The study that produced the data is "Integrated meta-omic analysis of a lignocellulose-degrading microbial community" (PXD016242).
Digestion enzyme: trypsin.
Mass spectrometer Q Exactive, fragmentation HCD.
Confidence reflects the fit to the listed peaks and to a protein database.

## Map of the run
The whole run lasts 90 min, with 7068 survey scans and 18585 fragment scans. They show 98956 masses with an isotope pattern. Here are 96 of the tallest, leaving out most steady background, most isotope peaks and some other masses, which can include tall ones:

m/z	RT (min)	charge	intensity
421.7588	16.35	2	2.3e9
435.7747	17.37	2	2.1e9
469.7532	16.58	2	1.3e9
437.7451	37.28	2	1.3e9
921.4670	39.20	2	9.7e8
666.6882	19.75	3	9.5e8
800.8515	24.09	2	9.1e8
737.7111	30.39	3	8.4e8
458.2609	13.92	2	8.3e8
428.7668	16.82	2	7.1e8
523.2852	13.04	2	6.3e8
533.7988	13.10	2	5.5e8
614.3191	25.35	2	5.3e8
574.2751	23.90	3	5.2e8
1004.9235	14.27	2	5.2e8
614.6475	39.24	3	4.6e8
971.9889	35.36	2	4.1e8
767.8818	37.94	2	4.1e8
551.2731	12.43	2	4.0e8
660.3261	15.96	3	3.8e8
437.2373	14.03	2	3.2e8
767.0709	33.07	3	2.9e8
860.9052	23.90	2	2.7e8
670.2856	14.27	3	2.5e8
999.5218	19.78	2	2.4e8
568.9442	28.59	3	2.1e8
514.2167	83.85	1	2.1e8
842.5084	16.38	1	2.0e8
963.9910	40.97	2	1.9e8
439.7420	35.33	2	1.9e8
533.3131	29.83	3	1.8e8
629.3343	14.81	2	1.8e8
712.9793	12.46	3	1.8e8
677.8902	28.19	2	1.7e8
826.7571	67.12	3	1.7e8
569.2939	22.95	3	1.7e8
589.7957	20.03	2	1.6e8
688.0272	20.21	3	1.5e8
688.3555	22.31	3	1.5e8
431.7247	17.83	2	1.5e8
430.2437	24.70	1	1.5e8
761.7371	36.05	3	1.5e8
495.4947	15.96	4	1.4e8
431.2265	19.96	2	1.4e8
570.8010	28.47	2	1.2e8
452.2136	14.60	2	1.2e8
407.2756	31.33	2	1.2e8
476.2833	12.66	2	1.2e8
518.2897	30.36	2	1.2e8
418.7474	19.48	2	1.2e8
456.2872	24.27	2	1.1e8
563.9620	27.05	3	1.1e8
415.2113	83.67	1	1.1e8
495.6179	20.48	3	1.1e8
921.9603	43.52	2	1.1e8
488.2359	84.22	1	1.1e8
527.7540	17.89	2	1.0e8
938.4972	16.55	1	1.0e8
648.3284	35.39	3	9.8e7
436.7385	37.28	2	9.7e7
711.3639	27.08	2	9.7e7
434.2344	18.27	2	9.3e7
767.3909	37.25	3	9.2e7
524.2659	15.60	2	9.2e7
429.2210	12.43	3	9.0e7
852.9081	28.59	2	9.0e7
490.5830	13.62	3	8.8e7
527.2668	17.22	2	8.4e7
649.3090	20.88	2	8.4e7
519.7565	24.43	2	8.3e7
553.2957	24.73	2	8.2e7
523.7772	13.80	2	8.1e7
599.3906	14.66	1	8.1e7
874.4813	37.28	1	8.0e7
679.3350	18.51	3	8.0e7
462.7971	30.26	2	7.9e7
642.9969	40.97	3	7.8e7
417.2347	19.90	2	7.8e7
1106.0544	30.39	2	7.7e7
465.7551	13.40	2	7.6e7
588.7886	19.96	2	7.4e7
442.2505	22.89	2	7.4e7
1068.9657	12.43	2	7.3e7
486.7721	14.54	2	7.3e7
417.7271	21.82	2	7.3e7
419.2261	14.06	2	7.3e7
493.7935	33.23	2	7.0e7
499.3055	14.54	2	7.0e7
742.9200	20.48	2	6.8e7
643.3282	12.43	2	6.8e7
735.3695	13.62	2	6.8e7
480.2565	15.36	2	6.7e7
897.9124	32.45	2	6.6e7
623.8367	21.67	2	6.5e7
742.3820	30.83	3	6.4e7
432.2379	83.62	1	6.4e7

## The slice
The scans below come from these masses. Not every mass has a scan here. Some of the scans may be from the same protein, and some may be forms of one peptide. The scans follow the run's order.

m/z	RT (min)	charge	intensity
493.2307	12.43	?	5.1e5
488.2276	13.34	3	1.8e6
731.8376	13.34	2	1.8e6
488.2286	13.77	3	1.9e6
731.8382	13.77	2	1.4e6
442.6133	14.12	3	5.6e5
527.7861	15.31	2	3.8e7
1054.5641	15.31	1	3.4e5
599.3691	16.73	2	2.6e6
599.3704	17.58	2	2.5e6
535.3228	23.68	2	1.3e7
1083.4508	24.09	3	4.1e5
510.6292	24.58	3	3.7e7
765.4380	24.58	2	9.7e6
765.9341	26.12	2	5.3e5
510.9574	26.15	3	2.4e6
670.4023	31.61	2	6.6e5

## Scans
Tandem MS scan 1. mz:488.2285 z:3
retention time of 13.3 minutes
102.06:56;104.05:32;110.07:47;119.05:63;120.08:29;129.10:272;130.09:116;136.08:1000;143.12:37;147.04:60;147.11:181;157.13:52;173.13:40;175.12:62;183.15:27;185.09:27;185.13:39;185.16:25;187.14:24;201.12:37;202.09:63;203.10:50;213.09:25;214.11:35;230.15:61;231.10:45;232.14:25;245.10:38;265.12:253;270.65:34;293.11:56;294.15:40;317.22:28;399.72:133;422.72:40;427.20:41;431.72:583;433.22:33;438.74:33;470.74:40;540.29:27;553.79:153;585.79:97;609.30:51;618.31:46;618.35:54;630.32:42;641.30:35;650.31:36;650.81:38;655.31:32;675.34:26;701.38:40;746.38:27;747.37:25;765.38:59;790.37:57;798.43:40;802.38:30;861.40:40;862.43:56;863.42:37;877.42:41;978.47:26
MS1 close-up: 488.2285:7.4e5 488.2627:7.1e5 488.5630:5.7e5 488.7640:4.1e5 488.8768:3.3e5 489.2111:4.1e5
Putative IDs:
* YETEVRPYMM[Oxidation]K [probable, 95%]
Protein: Large ribosomal subunit protein uL5 (rplE, B5Y976, Coprothermobacter proteolyticus)
Ion assignments:
102.06 E immonium
104.05 M immonium
129.10 y1-H2O
130.09 y1-NH3
136.08 Y immonium
147.11 y1
230.15 y2-CH4SO
265.12 a2
293.11 b2
294.15 y2
438.74 y7-CH4SO++
470.74 y7++
553.79 y9-CH4SO++
585.79 y9++
618.31 y10-CH4SO++
641.30 y10-H2O++
650.31 y10++
650.81 y10++ 13C

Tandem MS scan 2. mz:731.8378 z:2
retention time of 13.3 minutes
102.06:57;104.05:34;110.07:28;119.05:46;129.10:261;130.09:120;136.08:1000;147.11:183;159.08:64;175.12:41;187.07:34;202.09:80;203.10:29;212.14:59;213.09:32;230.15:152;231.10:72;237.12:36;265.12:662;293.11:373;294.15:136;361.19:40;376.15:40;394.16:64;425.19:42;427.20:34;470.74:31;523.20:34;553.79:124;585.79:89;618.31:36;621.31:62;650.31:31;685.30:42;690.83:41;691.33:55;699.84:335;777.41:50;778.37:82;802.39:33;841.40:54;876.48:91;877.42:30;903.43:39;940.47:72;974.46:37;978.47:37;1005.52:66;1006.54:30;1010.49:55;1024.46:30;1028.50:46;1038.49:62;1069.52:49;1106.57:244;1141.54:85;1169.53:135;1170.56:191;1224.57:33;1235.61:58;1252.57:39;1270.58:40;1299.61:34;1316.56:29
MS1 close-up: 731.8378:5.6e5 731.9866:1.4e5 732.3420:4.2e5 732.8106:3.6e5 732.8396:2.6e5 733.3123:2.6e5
The same neutral mass as scan 1, in a different charge state and at about the same time. Shared peaks include scan 1's b2, y1, y2, y7++, y9++ and y10++.
Putative IDs:
* YETEVRPYMM[Oxidation]K [confident, 99%]
Protein: Large ribosomal subunit protein uL5 (rplE, B5Y976, Coprothermobacter proteolyticus)
Ion assignments:
102.06 E immonium
104.05 M immonium
129.10 y1-H2O
130.09 y1-NH3
136.08 Y immonium
147.11 y1
203.10 internal-ET-CO
213.09 internal-ET-H2O
230.15 y2-CH4SO
231.10 internal-ET
265.12 a2
293.11 b2
294.15 y2
361.19 y3-CH4SO
376.15 b3-H2O
394.16 b3
425.19 y3
470.74 y7++
523.20 b4
553.79 y9-CH4SO++
585.79 y9++
618.31 y10-CH4SO++
621.31 y5-CH4SO
650.31 y10++
685.30 y5
699.84 p-CH4SO++
777.41 y6-CH4SO
778.37 b6
841.40 y6
876.48 y7-CH4SO
940.47 y7
1005.52 y8-CH4SO
1010.49 a8
1038.49 b8
1069.52 y8
1106.57 y9-CH4SO
1141.54 a9
1169.53 b9
1170.56 y9
1235.61 y10-CH4SO
1252.57 b10-CH4SO
1299.61 y10
1316.56 b10
Likely co-fragmented peptide: NNDM[Oxidation]ATFDIHDR, charge 2, m/z 732.81; its peaks: y1 175.12, y3 427.20, y6 802.39, y7 903.43, y8 974.46

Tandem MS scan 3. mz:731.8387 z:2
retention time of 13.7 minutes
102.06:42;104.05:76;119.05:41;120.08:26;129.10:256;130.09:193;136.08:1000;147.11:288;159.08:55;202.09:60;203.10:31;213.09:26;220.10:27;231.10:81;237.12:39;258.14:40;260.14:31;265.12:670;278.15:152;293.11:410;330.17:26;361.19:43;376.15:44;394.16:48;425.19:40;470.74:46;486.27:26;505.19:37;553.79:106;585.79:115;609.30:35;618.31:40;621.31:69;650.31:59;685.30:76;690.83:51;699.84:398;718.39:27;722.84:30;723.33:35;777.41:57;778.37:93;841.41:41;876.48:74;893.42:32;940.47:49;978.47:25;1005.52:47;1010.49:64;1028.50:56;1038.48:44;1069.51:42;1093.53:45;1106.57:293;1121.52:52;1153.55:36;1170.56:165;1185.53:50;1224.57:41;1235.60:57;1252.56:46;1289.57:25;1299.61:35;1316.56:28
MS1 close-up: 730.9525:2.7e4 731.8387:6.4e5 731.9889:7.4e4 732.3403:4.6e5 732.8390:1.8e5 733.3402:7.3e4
Same neutral mass as scan 1, in a different charge state and at about the same time. A modification may sit on another residue here, which would move the fragments between the two sites. Recurring here: scan 1's b2, y1, y7++, y9++ and y10++.
Putative IDs:
* YETEVRPYM[Oxidation]MK [confident, 99%]
Protein: Large ribosomal subunit protein uL5 (rplE, B5Y976, Coprothermobacter proteolyticus)
Ion assignments:
102.06 E immonium
104.05 M immonium
129.10 y1-H2O
130.09 y1-NH3
136.08 Y immonium
147.11 y1
203.10 internal-ET-CO
213.09 internal-ET-H2O
231.10 internal-ET
260.14 y2-H2O
265.12 a2
278.15 y2
293.11 b2
330.17 internal-TEV
361.19 y3-CH4SO
376.15 b3-H2O
394.16 b3
425.19 y3
470.74 y7++
486.27 internal-TEVR
505.19 b4-H2O
553.79 y9-CH4SO++
585.79 y9++
618.31 y10-CH4SO++
621.31 y5-CH4SO
650.31 y10++
685.30 y5
699.84 p-CH4SO++
722.84 p-H2O++
723.33 p-H2O++ 13C
777.41 y6-CH4SO
778.37 b6
841.41 y6
876.48 y7-CH4SO
940.47 y7
1005.52 y8-CH4SO
1010.49 a8
1038.48 b8
1069.51 y8
1106.57 y9-CH4SO
1121.52 b9-CH4SO
1153.55 y9-NH3
1170.56 y9
1185.53 b9
1235.60 y10-CH4SO
1252.56 b10-CH4SO
1299.61 y10
1316.56 b10

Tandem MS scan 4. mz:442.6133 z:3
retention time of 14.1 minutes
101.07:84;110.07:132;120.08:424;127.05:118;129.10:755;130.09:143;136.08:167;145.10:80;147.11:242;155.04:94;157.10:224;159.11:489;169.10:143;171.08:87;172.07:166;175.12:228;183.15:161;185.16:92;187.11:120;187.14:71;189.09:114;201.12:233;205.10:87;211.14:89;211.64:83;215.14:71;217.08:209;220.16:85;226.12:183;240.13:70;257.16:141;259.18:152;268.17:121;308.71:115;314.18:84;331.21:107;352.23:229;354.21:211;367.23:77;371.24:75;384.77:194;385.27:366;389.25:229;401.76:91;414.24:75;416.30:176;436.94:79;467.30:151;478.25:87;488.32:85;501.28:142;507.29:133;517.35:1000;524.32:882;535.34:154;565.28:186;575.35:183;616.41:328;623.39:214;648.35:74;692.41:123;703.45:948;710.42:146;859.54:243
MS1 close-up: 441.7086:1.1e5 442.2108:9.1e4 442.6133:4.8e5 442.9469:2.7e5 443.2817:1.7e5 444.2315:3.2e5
Putative IDs:
* KGAPIGVSVTLRK [confident, 99%]
Protein: Large ribosomal subunit protein uL5 (rplE, B5Y976, Coprothermobacter proteolyticus)
Ion assignments:
120.08 b3-H2O++
129.10 y1-H2O
130.09 y1-NH3
147.11 y1
157.10 internal-GV
159.11 internal-VS-CO
169.10 b2-NH3
183.15 internal-PI-CO
187.11 internal-VS
187.14 internal-TL-CO
201.12 internal-VT
211.14 internal-PI
215.14 internal-TL
226.12 internal-GAP
240.13 b3-NH3
257.16 b3
259.18 y4++
268.17 internal-PIG
308.71 y5++
352.23 y6++
354.21 b4
367.23 internal-PIGV
371.24 internal-TLR
401.76 y7++
416.30 y3
436.94 p-NH3+++
467.30 b5
507.29 b6-NH3
517.35 y4
524.32 b6
535.34 y10++
616.41 y5
623.39 b7
692.41 b8-H2O
703.45 y6
710.42 b8
859.54 y8

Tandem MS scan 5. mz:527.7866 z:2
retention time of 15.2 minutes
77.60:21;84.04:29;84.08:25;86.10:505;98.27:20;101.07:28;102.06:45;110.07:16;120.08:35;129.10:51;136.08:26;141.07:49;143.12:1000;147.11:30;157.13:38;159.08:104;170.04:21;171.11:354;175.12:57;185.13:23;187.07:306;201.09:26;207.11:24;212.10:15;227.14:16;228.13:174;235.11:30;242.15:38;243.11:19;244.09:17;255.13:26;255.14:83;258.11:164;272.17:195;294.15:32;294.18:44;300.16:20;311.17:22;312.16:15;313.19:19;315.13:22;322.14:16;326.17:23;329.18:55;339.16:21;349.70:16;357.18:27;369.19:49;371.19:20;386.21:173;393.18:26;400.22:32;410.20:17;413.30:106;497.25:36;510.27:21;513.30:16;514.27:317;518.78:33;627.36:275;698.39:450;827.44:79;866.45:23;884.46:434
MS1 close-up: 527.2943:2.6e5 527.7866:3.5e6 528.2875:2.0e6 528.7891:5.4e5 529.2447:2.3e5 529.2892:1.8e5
Putative IDs:
* GLGEALQNPR [confident, 99%]
Protein: Large ribosomal subunit protein uL5 (rplE, B5Y976, Coprothermobacter proteolyticus)
Ion assignments:
84.04 E-H2O immonium
86.10 L/I immonium
101.07 Q immonium
102.06 E immonium
143.12 a2
157.13 internal-AL-CO
159.08 internal-GE-CO
171.11 b2
175.12 y1
185.13 internal-AL
187.07 internal-GE
201.09 internal-EA
212.10 internal-NP
228.13 b3
242.15 internal-LQ
243.11 internal-QN
255.14 y2-NH3
258.11 internal-GEA
272.17 y2
300.16 internal-LGE
313.19 internal-ALQ
329.18 a4
339.16 b4-H2O
349.70 y6++
357.18 b4
369.19 y3-NH3
371.19 internal-LGEA
386.21 y3
410.20 b5-H2O
497.25 y4-NH3
514.27 y4
518.78 p-H2O++
627.36 y5
698.39 y6
827.44 y7
866.45 y8-H2O
884.46 y8

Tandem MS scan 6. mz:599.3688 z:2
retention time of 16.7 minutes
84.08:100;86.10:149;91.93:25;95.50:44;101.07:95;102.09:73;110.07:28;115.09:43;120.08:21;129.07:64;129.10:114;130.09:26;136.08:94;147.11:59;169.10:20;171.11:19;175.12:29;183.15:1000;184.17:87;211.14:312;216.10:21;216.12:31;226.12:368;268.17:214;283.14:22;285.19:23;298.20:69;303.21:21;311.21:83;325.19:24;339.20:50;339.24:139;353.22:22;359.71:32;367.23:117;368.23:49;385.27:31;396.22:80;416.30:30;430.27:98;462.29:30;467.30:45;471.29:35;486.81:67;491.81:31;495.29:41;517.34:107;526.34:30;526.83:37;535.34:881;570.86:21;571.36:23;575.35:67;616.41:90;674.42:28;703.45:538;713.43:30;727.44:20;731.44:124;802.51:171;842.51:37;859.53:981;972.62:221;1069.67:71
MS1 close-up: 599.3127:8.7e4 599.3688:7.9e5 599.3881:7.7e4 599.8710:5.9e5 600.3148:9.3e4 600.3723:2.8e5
Relative to scan 4, this peptide measures about 128.10 Da lighter. The peaks in common include scan 4's y1, y3, y4, y5, y6, y8 and y10++. Shifted by that mass: scan 4's b3 to 129.07 (b2 here), b4 to 226.12 (b3 here), b5 to 339.20 (b4 here), b6 to 396.22 (b5 here), b7 to 495.29 (b6 here).
Putative IDs:
* GAPIGVSVTLRK [confident, 99%]
Protein: Large ribosomal subunit protein uL5 (rplE, B5Y976, Coprothermobacter proteolyticus)
Ion assignments:
84.08 K-NH3 immonium
86.10 L/I immonium
101.07 a2
129.07 b2
129.10 y1-H2O
130.09 y1-NH3
147.11 y1
169.10 internal-AP
171.11 internal-IG
183.15 internal-PI-CO
211.14 internal-PI
226.12 b3
268.17 internal-PIG
303.21 y2
311.21 a4
339.20 b4
367.23 internal-PIGV
368.23 a5
396.22 b5
416.30 y3
430.27 y8++
467.30 a6
486.81 y9++
495.29 b6
517.34 y4
526.34 y10-H2O++
526.83 y10-NH3++
535.34 y10++
570.86 y11++
571.36 y11++ 13C
616.41 y5
703.45 y6
802.51 y7
842.51 y8-NH3
859.53 y8
972.62 y9
1069.67 y10

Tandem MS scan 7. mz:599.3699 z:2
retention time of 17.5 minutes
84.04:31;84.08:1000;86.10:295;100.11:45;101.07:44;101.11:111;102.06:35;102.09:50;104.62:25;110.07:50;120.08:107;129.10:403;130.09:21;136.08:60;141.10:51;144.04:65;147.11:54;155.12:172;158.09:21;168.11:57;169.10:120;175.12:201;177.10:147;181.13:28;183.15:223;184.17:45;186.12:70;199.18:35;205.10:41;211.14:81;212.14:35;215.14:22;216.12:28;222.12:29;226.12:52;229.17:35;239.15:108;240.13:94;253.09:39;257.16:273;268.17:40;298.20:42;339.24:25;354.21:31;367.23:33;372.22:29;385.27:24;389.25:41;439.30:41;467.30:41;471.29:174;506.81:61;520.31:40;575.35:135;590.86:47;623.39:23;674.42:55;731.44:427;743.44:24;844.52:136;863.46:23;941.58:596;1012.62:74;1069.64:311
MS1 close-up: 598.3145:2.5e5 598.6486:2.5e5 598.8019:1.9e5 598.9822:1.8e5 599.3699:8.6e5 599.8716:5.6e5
Against scan 4, the neutral mass is about 128.09 Da lighter. Shared peaks include that scan's b3, b4, b5 and b7. Moved by the same mass, divided by the ion's charge: scan 4's y4 to 389.25 (y3 here), y6 to 575.35 (y5 here), y8 to 731.44 (y7 here), y10++ to 471.29 (y9++ here).
Putative IDs:
* KGAPIGVSVTLR [confident, 99%]
Protein: Large ribosomal subunit protein uL5 (rplE, B5Y976, Coprothermobacter proteolyticus)
Ion assignments:
84.08 K-NH3 immonium
86.10 L/I immonium
101.11 a1
158.09 y1-NH3
168.11 b2-H2O
169.10 b2-NH3
175.12 y1
183.15 internal-PI-CO
186.12 b2
211.14 internal-PI
215.14 internal-TL
226.12 internal-GAP
229.17 a3
239.15 b3-H2O
240.13 b3-NH3
257.16 b3
268.17 internal-PIG
354.21 b4
367.23 internal-PIGV
372.22 y3-NH3
389.25 y3
439.30 a5
467.30 b5
471.29 y9++
506.81 y10++
575.35 y5
590.86 p-NH3++
623.39 b7
674.42 y6
731.44 y7
844.52 y8
941.58 y9
1012.62 y10
1069.64 y11

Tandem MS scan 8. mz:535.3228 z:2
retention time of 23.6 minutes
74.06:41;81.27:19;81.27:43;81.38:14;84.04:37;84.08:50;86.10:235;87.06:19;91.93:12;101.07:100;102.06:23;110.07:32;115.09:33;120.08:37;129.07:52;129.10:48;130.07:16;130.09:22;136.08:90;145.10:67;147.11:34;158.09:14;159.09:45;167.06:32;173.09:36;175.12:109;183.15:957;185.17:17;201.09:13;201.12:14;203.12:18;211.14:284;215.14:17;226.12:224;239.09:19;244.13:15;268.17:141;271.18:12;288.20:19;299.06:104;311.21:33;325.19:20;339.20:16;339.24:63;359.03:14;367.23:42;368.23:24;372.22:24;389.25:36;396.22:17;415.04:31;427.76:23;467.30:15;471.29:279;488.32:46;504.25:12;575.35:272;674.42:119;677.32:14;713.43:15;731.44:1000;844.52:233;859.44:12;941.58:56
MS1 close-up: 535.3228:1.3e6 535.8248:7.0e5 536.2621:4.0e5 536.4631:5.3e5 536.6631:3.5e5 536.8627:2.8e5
Compared with scan 6, this peptide measures about 128.09 Da lighter. Shared peaks include scan 6's b2, b3, b4 and b5. Shifted by that mass: scan 6's y2 to 175.12 (y1 here), y3 to 288.20 (y2 here), y4 to 389.25 (y3 here), y5 to 488.32 (y4 here), y6 to 575.35 (y5 here).
Putative IDs:
* GAPIGVSVTLR [confident, 99%]
Protein: Large ribosomal subunit protein uL5 (rplE, B5Y976, Coprothermobacter proteolyticus)
Ion assignments:
74.06 T immonium
86.10 L/I immonium
101.07 a2
129.07 b2
158.09 y1-NH3
175.12 y1
183.15 internal-PI-CO
201.12 internal-VT
211.14 internal-PI
215.14 internal-TL
226.12 b3
244.13 internal-GVS
268.17 internal-PIG
271.18 y2-NH3
288.20 y2
311.21 a4
339.20 b4
367.23 internal-PIGV
368.23 a5
372.22 y3-NH3
389.25 y3
396.22 b5
471.29 y9++
488.32 y4
575.35 y5
674.42 y6
713.43 y7-H2O
731.44 y7
844.52 y8
941.58 y9

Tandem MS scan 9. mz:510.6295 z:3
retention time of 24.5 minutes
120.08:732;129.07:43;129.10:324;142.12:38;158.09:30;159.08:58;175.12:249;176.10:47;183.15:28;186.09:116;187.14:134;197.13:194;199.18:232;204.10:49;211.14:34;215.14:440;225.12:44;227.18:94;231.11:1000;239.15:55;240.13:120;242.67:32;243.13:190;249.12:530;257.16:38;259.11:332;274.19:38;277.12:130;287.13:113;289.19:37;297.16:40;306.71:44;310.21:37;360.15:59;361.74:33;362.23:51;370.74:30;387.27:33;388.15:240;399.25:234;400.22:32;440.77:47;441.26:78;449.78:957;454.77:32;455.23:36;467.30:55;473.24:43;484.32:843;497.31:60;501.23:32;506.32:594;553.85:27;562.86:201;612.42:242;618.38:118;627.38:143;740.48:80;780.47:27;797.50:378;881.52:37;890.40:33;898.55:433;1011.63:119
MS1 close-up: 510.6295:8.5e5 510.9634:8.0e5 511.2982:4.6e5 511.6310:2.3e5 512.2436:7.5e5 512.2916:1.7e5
Putative IDs:
* EFEIITGQKPLVR [confident, 99%]
Protein: Large ribosomal subunit protein uL5 (rplE, B5Y976, Coprothermobacter proteolyticus)
Ion assignments:
120.08 F immonium
158.09 y1-NH3
159.08 internal-TG
175.12 y1
183.15 internal-PL-CO
187.14 internal-IT-CO
197.13 internal-IT-H2O
199.18 internal-II-CO
211.14 internal-PL
215.14 internal-IT
225.12 internal-EI-H2O
227.18 internal-II
242.67 y4++
243.13 internal-EI
249.12 a2
257.16 y2-NH3
259.11 b2-H2O
274.19 y2
277.12 b2
287.13 internal-TGQ
306.71 y5++
310.21 internal-PLV
362.23 y6-NH3++
370.74 y6++
387.27 y3
388.15 b3-H2O
399.25 y7++
400.22 internal-ITGQ
440.77 y8-H2O++
441.26 y8-NH3++
449.78 y8++
467.30 y4-NH3
484.32 y4
497.31 y9-H2O++
501.23 b4-H2O
506.32 y9++
553.85 y10-H2O++
562.86 y10++
612.42 y5
618.38 y11-H2O++
627.38 y11++
740.48 y6
780.47 y7-NH3
797.50 y7
881.52 y8-NH3
898.55 y8
1011.63 y9

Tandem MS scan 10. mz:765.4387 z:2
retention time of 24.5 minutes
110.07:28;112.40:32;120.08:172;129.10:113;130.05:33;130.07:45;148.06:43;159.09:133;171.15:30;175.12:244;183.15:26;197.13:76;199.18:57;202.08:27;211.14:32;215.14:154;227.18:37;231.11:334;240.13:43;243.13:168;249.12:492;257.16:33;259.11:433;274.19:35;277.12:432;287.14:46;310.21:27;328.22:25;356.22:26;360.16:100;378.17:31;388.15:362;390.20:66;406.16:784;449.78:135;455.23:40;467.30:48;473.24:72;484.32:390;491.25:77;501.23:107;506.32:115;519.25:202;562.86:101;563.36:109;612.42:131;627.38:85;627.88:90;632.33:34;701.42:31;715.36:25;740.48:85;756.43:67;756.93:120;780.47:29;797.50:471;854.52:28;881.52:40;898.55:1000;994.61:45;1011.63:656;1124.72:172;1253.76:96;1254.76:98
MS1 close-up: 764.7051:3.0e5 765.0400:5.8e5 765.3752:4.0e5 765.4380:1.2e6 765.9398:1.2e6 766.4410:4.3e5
Same neutral mass as scan 9, in a different charge state and at about the same time. The peaks in common include that scan's y6, y7, y8, y8++, y9, y9++, y10++ and y11++.
Putative IDs:
* EFEIITGQKPLVR [confident, 99%]
Protein: Large ribosomal subunit protein uL5 (rplE, B5Y976, Coprothermobacter proteolyticus)
Ion assignments:
120.08 F immonium
175.12 y1
183.15 internal-PL-CO
197.13 internal-IT-H2O
199.18 internal-II-CO
211.14 internal-PL
215.14 internal-IT
227.18 internal-II
243.13 internal-EI
249.12 a2
257.16 y2-NH3
259.11 b2-H2O
274.19 y2
277.12 b2
287.14 internal-TGQ
310.21 internal-PLV
328.22 internal-IIT
356.22 internal-EII
378.17 a3
388.15 b3-H2O
390.20 internal-FEI
406.16 b3
449.78 y8++
467.30 y4-NH3
484.32 y4
491.25 a4
501.23 b4-H2O
506.32 y9++
519.25 b4
562.86 y10++
563.36 y10++ 13C
612.42 y5
627.38 y11++
627.88 y11++ 13C
632.33 b5
715.36 b6-H2O
740.48 y6
756.43 p-H2O++
756.93 p-H2O++ 13C
780.47 y7-NH3
797.50 y7
881.52 y8-NH3
898.55 y8
994.61 y9-NH3
1011.63 y9
1124.72 y10
1253.76 y11
1254.76 y11 13C

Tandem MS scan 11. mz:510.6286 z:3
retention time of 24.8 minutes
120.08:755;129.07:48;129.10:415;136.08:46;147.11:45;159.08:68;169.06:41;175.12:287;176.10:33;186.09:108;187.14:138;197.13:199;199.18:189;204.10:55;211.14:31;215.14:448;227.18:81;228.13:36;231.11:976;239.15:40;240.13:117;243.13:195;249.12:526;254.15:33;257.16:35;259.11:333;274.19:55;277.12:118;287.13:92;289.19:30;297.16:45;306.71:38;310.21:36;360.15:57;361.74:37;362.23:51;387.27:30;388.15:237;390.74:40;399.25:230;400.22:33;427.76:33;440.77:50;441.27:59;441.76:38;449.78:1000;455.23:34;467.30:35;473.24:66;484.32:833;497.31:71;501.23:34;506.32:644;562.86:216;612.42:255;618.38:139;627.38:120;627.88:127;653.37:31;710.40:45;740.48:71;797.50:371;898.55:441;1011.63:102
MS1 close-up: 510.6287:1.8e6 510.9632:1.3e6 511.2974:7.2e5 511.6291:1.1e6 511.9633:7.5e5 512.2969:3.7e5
Same neutral mass as scan 10, in a different charge state and at about the same time. Recurring here: scan 10's y6, y7, y8, y8++, y9, y9++, y10++ and y11++.
Putative IDs:
* EFEIITGQKPLVR [confident, 99%]
Protein: Large ribosomal subunit protein uL5 (rplE, B5Y976, Coprothermobacter proteolyticus)
Ion assignments:
120.08 F immonium
159.08 internal-TG
175.12 y1
187.14 internal-IT-CO
197.13 internal-IT-H2O
199.18 internal-II-CO
211.14 internal-PL
215.14 internal-IT
227.18 internal-II
243.13 internal-EI
249.12 a2
257.16 y2-NH3
259.11 b2-H2O
274.19 y2
277.12 b2
287.13 internal-TGQ
306.71 y5++
310.21 internal-PLV
362.23 y6-NH3++
387.27 y3
388.15 b3-H2O
390.74 y7-NH3++
399.25 y7++
400.22 internal-ITGQ
440.77 y8-H2O++
449.78 y8++
467.30 y4-NH3
484.32 y4
497.31 y9-H2O++
501.23 b4-H2O
506.32 y9++
562.86 y10++
612.42 y5
618.38 y11-H2O++
627.38 y11++
627.88 y11++ 13C
740.48 y6
797.50 y7
898.55 y8
1011.63 y9

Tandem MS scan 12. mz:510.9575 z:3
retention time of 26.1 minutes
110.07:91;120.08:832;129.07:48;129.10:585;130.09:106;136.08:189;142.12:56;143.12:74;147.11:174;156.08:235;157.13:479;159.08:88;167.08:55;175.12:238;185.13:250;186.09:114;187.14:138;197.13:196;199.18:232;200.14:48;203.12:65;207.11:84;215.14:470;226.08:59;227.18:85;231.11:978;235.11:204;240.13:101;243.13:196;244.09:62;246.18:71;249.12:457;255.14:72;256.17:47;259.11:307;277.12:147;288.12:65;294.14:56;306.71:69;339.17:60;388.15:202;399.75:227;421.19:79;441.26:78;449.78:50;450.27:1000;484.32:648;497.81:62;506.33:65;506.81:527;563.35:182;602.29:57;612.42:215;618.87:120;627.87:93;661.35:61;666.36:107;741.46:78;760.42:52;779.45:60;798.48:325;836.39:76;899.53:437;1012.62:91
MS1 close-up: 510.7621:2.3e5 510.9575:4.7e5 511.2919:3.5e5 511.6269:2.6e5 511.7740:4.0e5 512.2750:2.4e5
Against scan 9, this peptide measures about 0.98 Da heavier. The peaks in common include scan 9's b2, y1, y4, y5 and y5++. Shifted by that mass, divided by the ion's charge: scan 9's y6 to 741.46, y7 to 798.48, y7++ to 399.75, y8 to 899.53, y8++ to 450.27.
Putative IDs:
* EFEIITGQ[Deamidated]KPLVR [confident, 99%]
Protein: Large ribosomal subunit protein uL5 (rplE, B5Y976, Coprothermobacter proteolyticus)
Ion assignments:
120.08 F immonium
159.08 internal-TG
175.12 y1
187.14 internal-IT-CO
197.13 internal-IT-H2O
199.18 internal-II-CO
215.14 internal-IT
227.18 internal-II
243.13 internal-EI
249.12 a2
259.11 b2-H2O
277.12 b2
288.12 internal-TGQ[Deamidated]
306.71 y5++
388.15 b3-H2O
399.75 y7++
441.26 y8-H2O++
450.27 y8++
484.32 y4
497.81 y9-H2O++
506.81 y9++
563.35 y10++
612.42 y5
618.87 y11-H2O++
627.87 y11++
741.46 y6
798.48 y7
899.53 y8
1012.62 y9

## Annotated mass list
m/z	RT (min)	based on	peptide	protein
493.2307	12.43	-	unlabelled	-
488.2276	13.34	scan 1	YETEVRPYMM[Oxidation]K	rplE
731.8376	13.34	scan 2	YETEVRPYMM[Oxidation]K	rplE
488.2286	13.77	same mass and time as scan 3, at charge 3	YETEVRPYM[Oxidation]MK	rplE
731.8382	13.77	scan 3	YETEVRPYM[Oxidation]MK	rplE
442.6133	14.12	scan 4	KGAPIGVSVTLRK	rplE
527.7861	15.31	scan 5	GLGEALQNPR	rplE
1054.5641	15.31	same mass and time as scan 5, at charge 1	GLGEALQNPR	rplE
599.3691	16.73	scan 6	GAPIGVSVTLRK	rplE
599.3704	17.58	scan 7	KGAPIGVSVTLR	rplE
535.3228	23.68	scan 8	GAPIGVSVTLR	rplE
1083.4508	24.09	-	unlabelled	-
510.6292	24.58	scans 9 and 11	EFEIITGQKPLVR	rplE
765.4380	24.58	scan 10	EFEIITGQKPLVR	rplE
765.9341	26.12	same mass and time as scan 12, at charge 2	EFEIITGQ[Deamidated]KPLVR	rplE
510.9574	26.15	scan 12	EFEIITGQ[Deamidated]KPLVR	rplE
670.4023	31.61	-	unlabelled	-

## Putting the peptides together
- Scans 1, 2, 3, 4, 5, 6, 7, 8, 9, 10, 11 and 12: 7 peptides of Large ribosomal subunit protein uL5 (rplE, B5Y976, Coprothermobacter proteolyticus). These scans cover residues 7-17, 38-47, 55-67 and 80-92 of its 179 residues.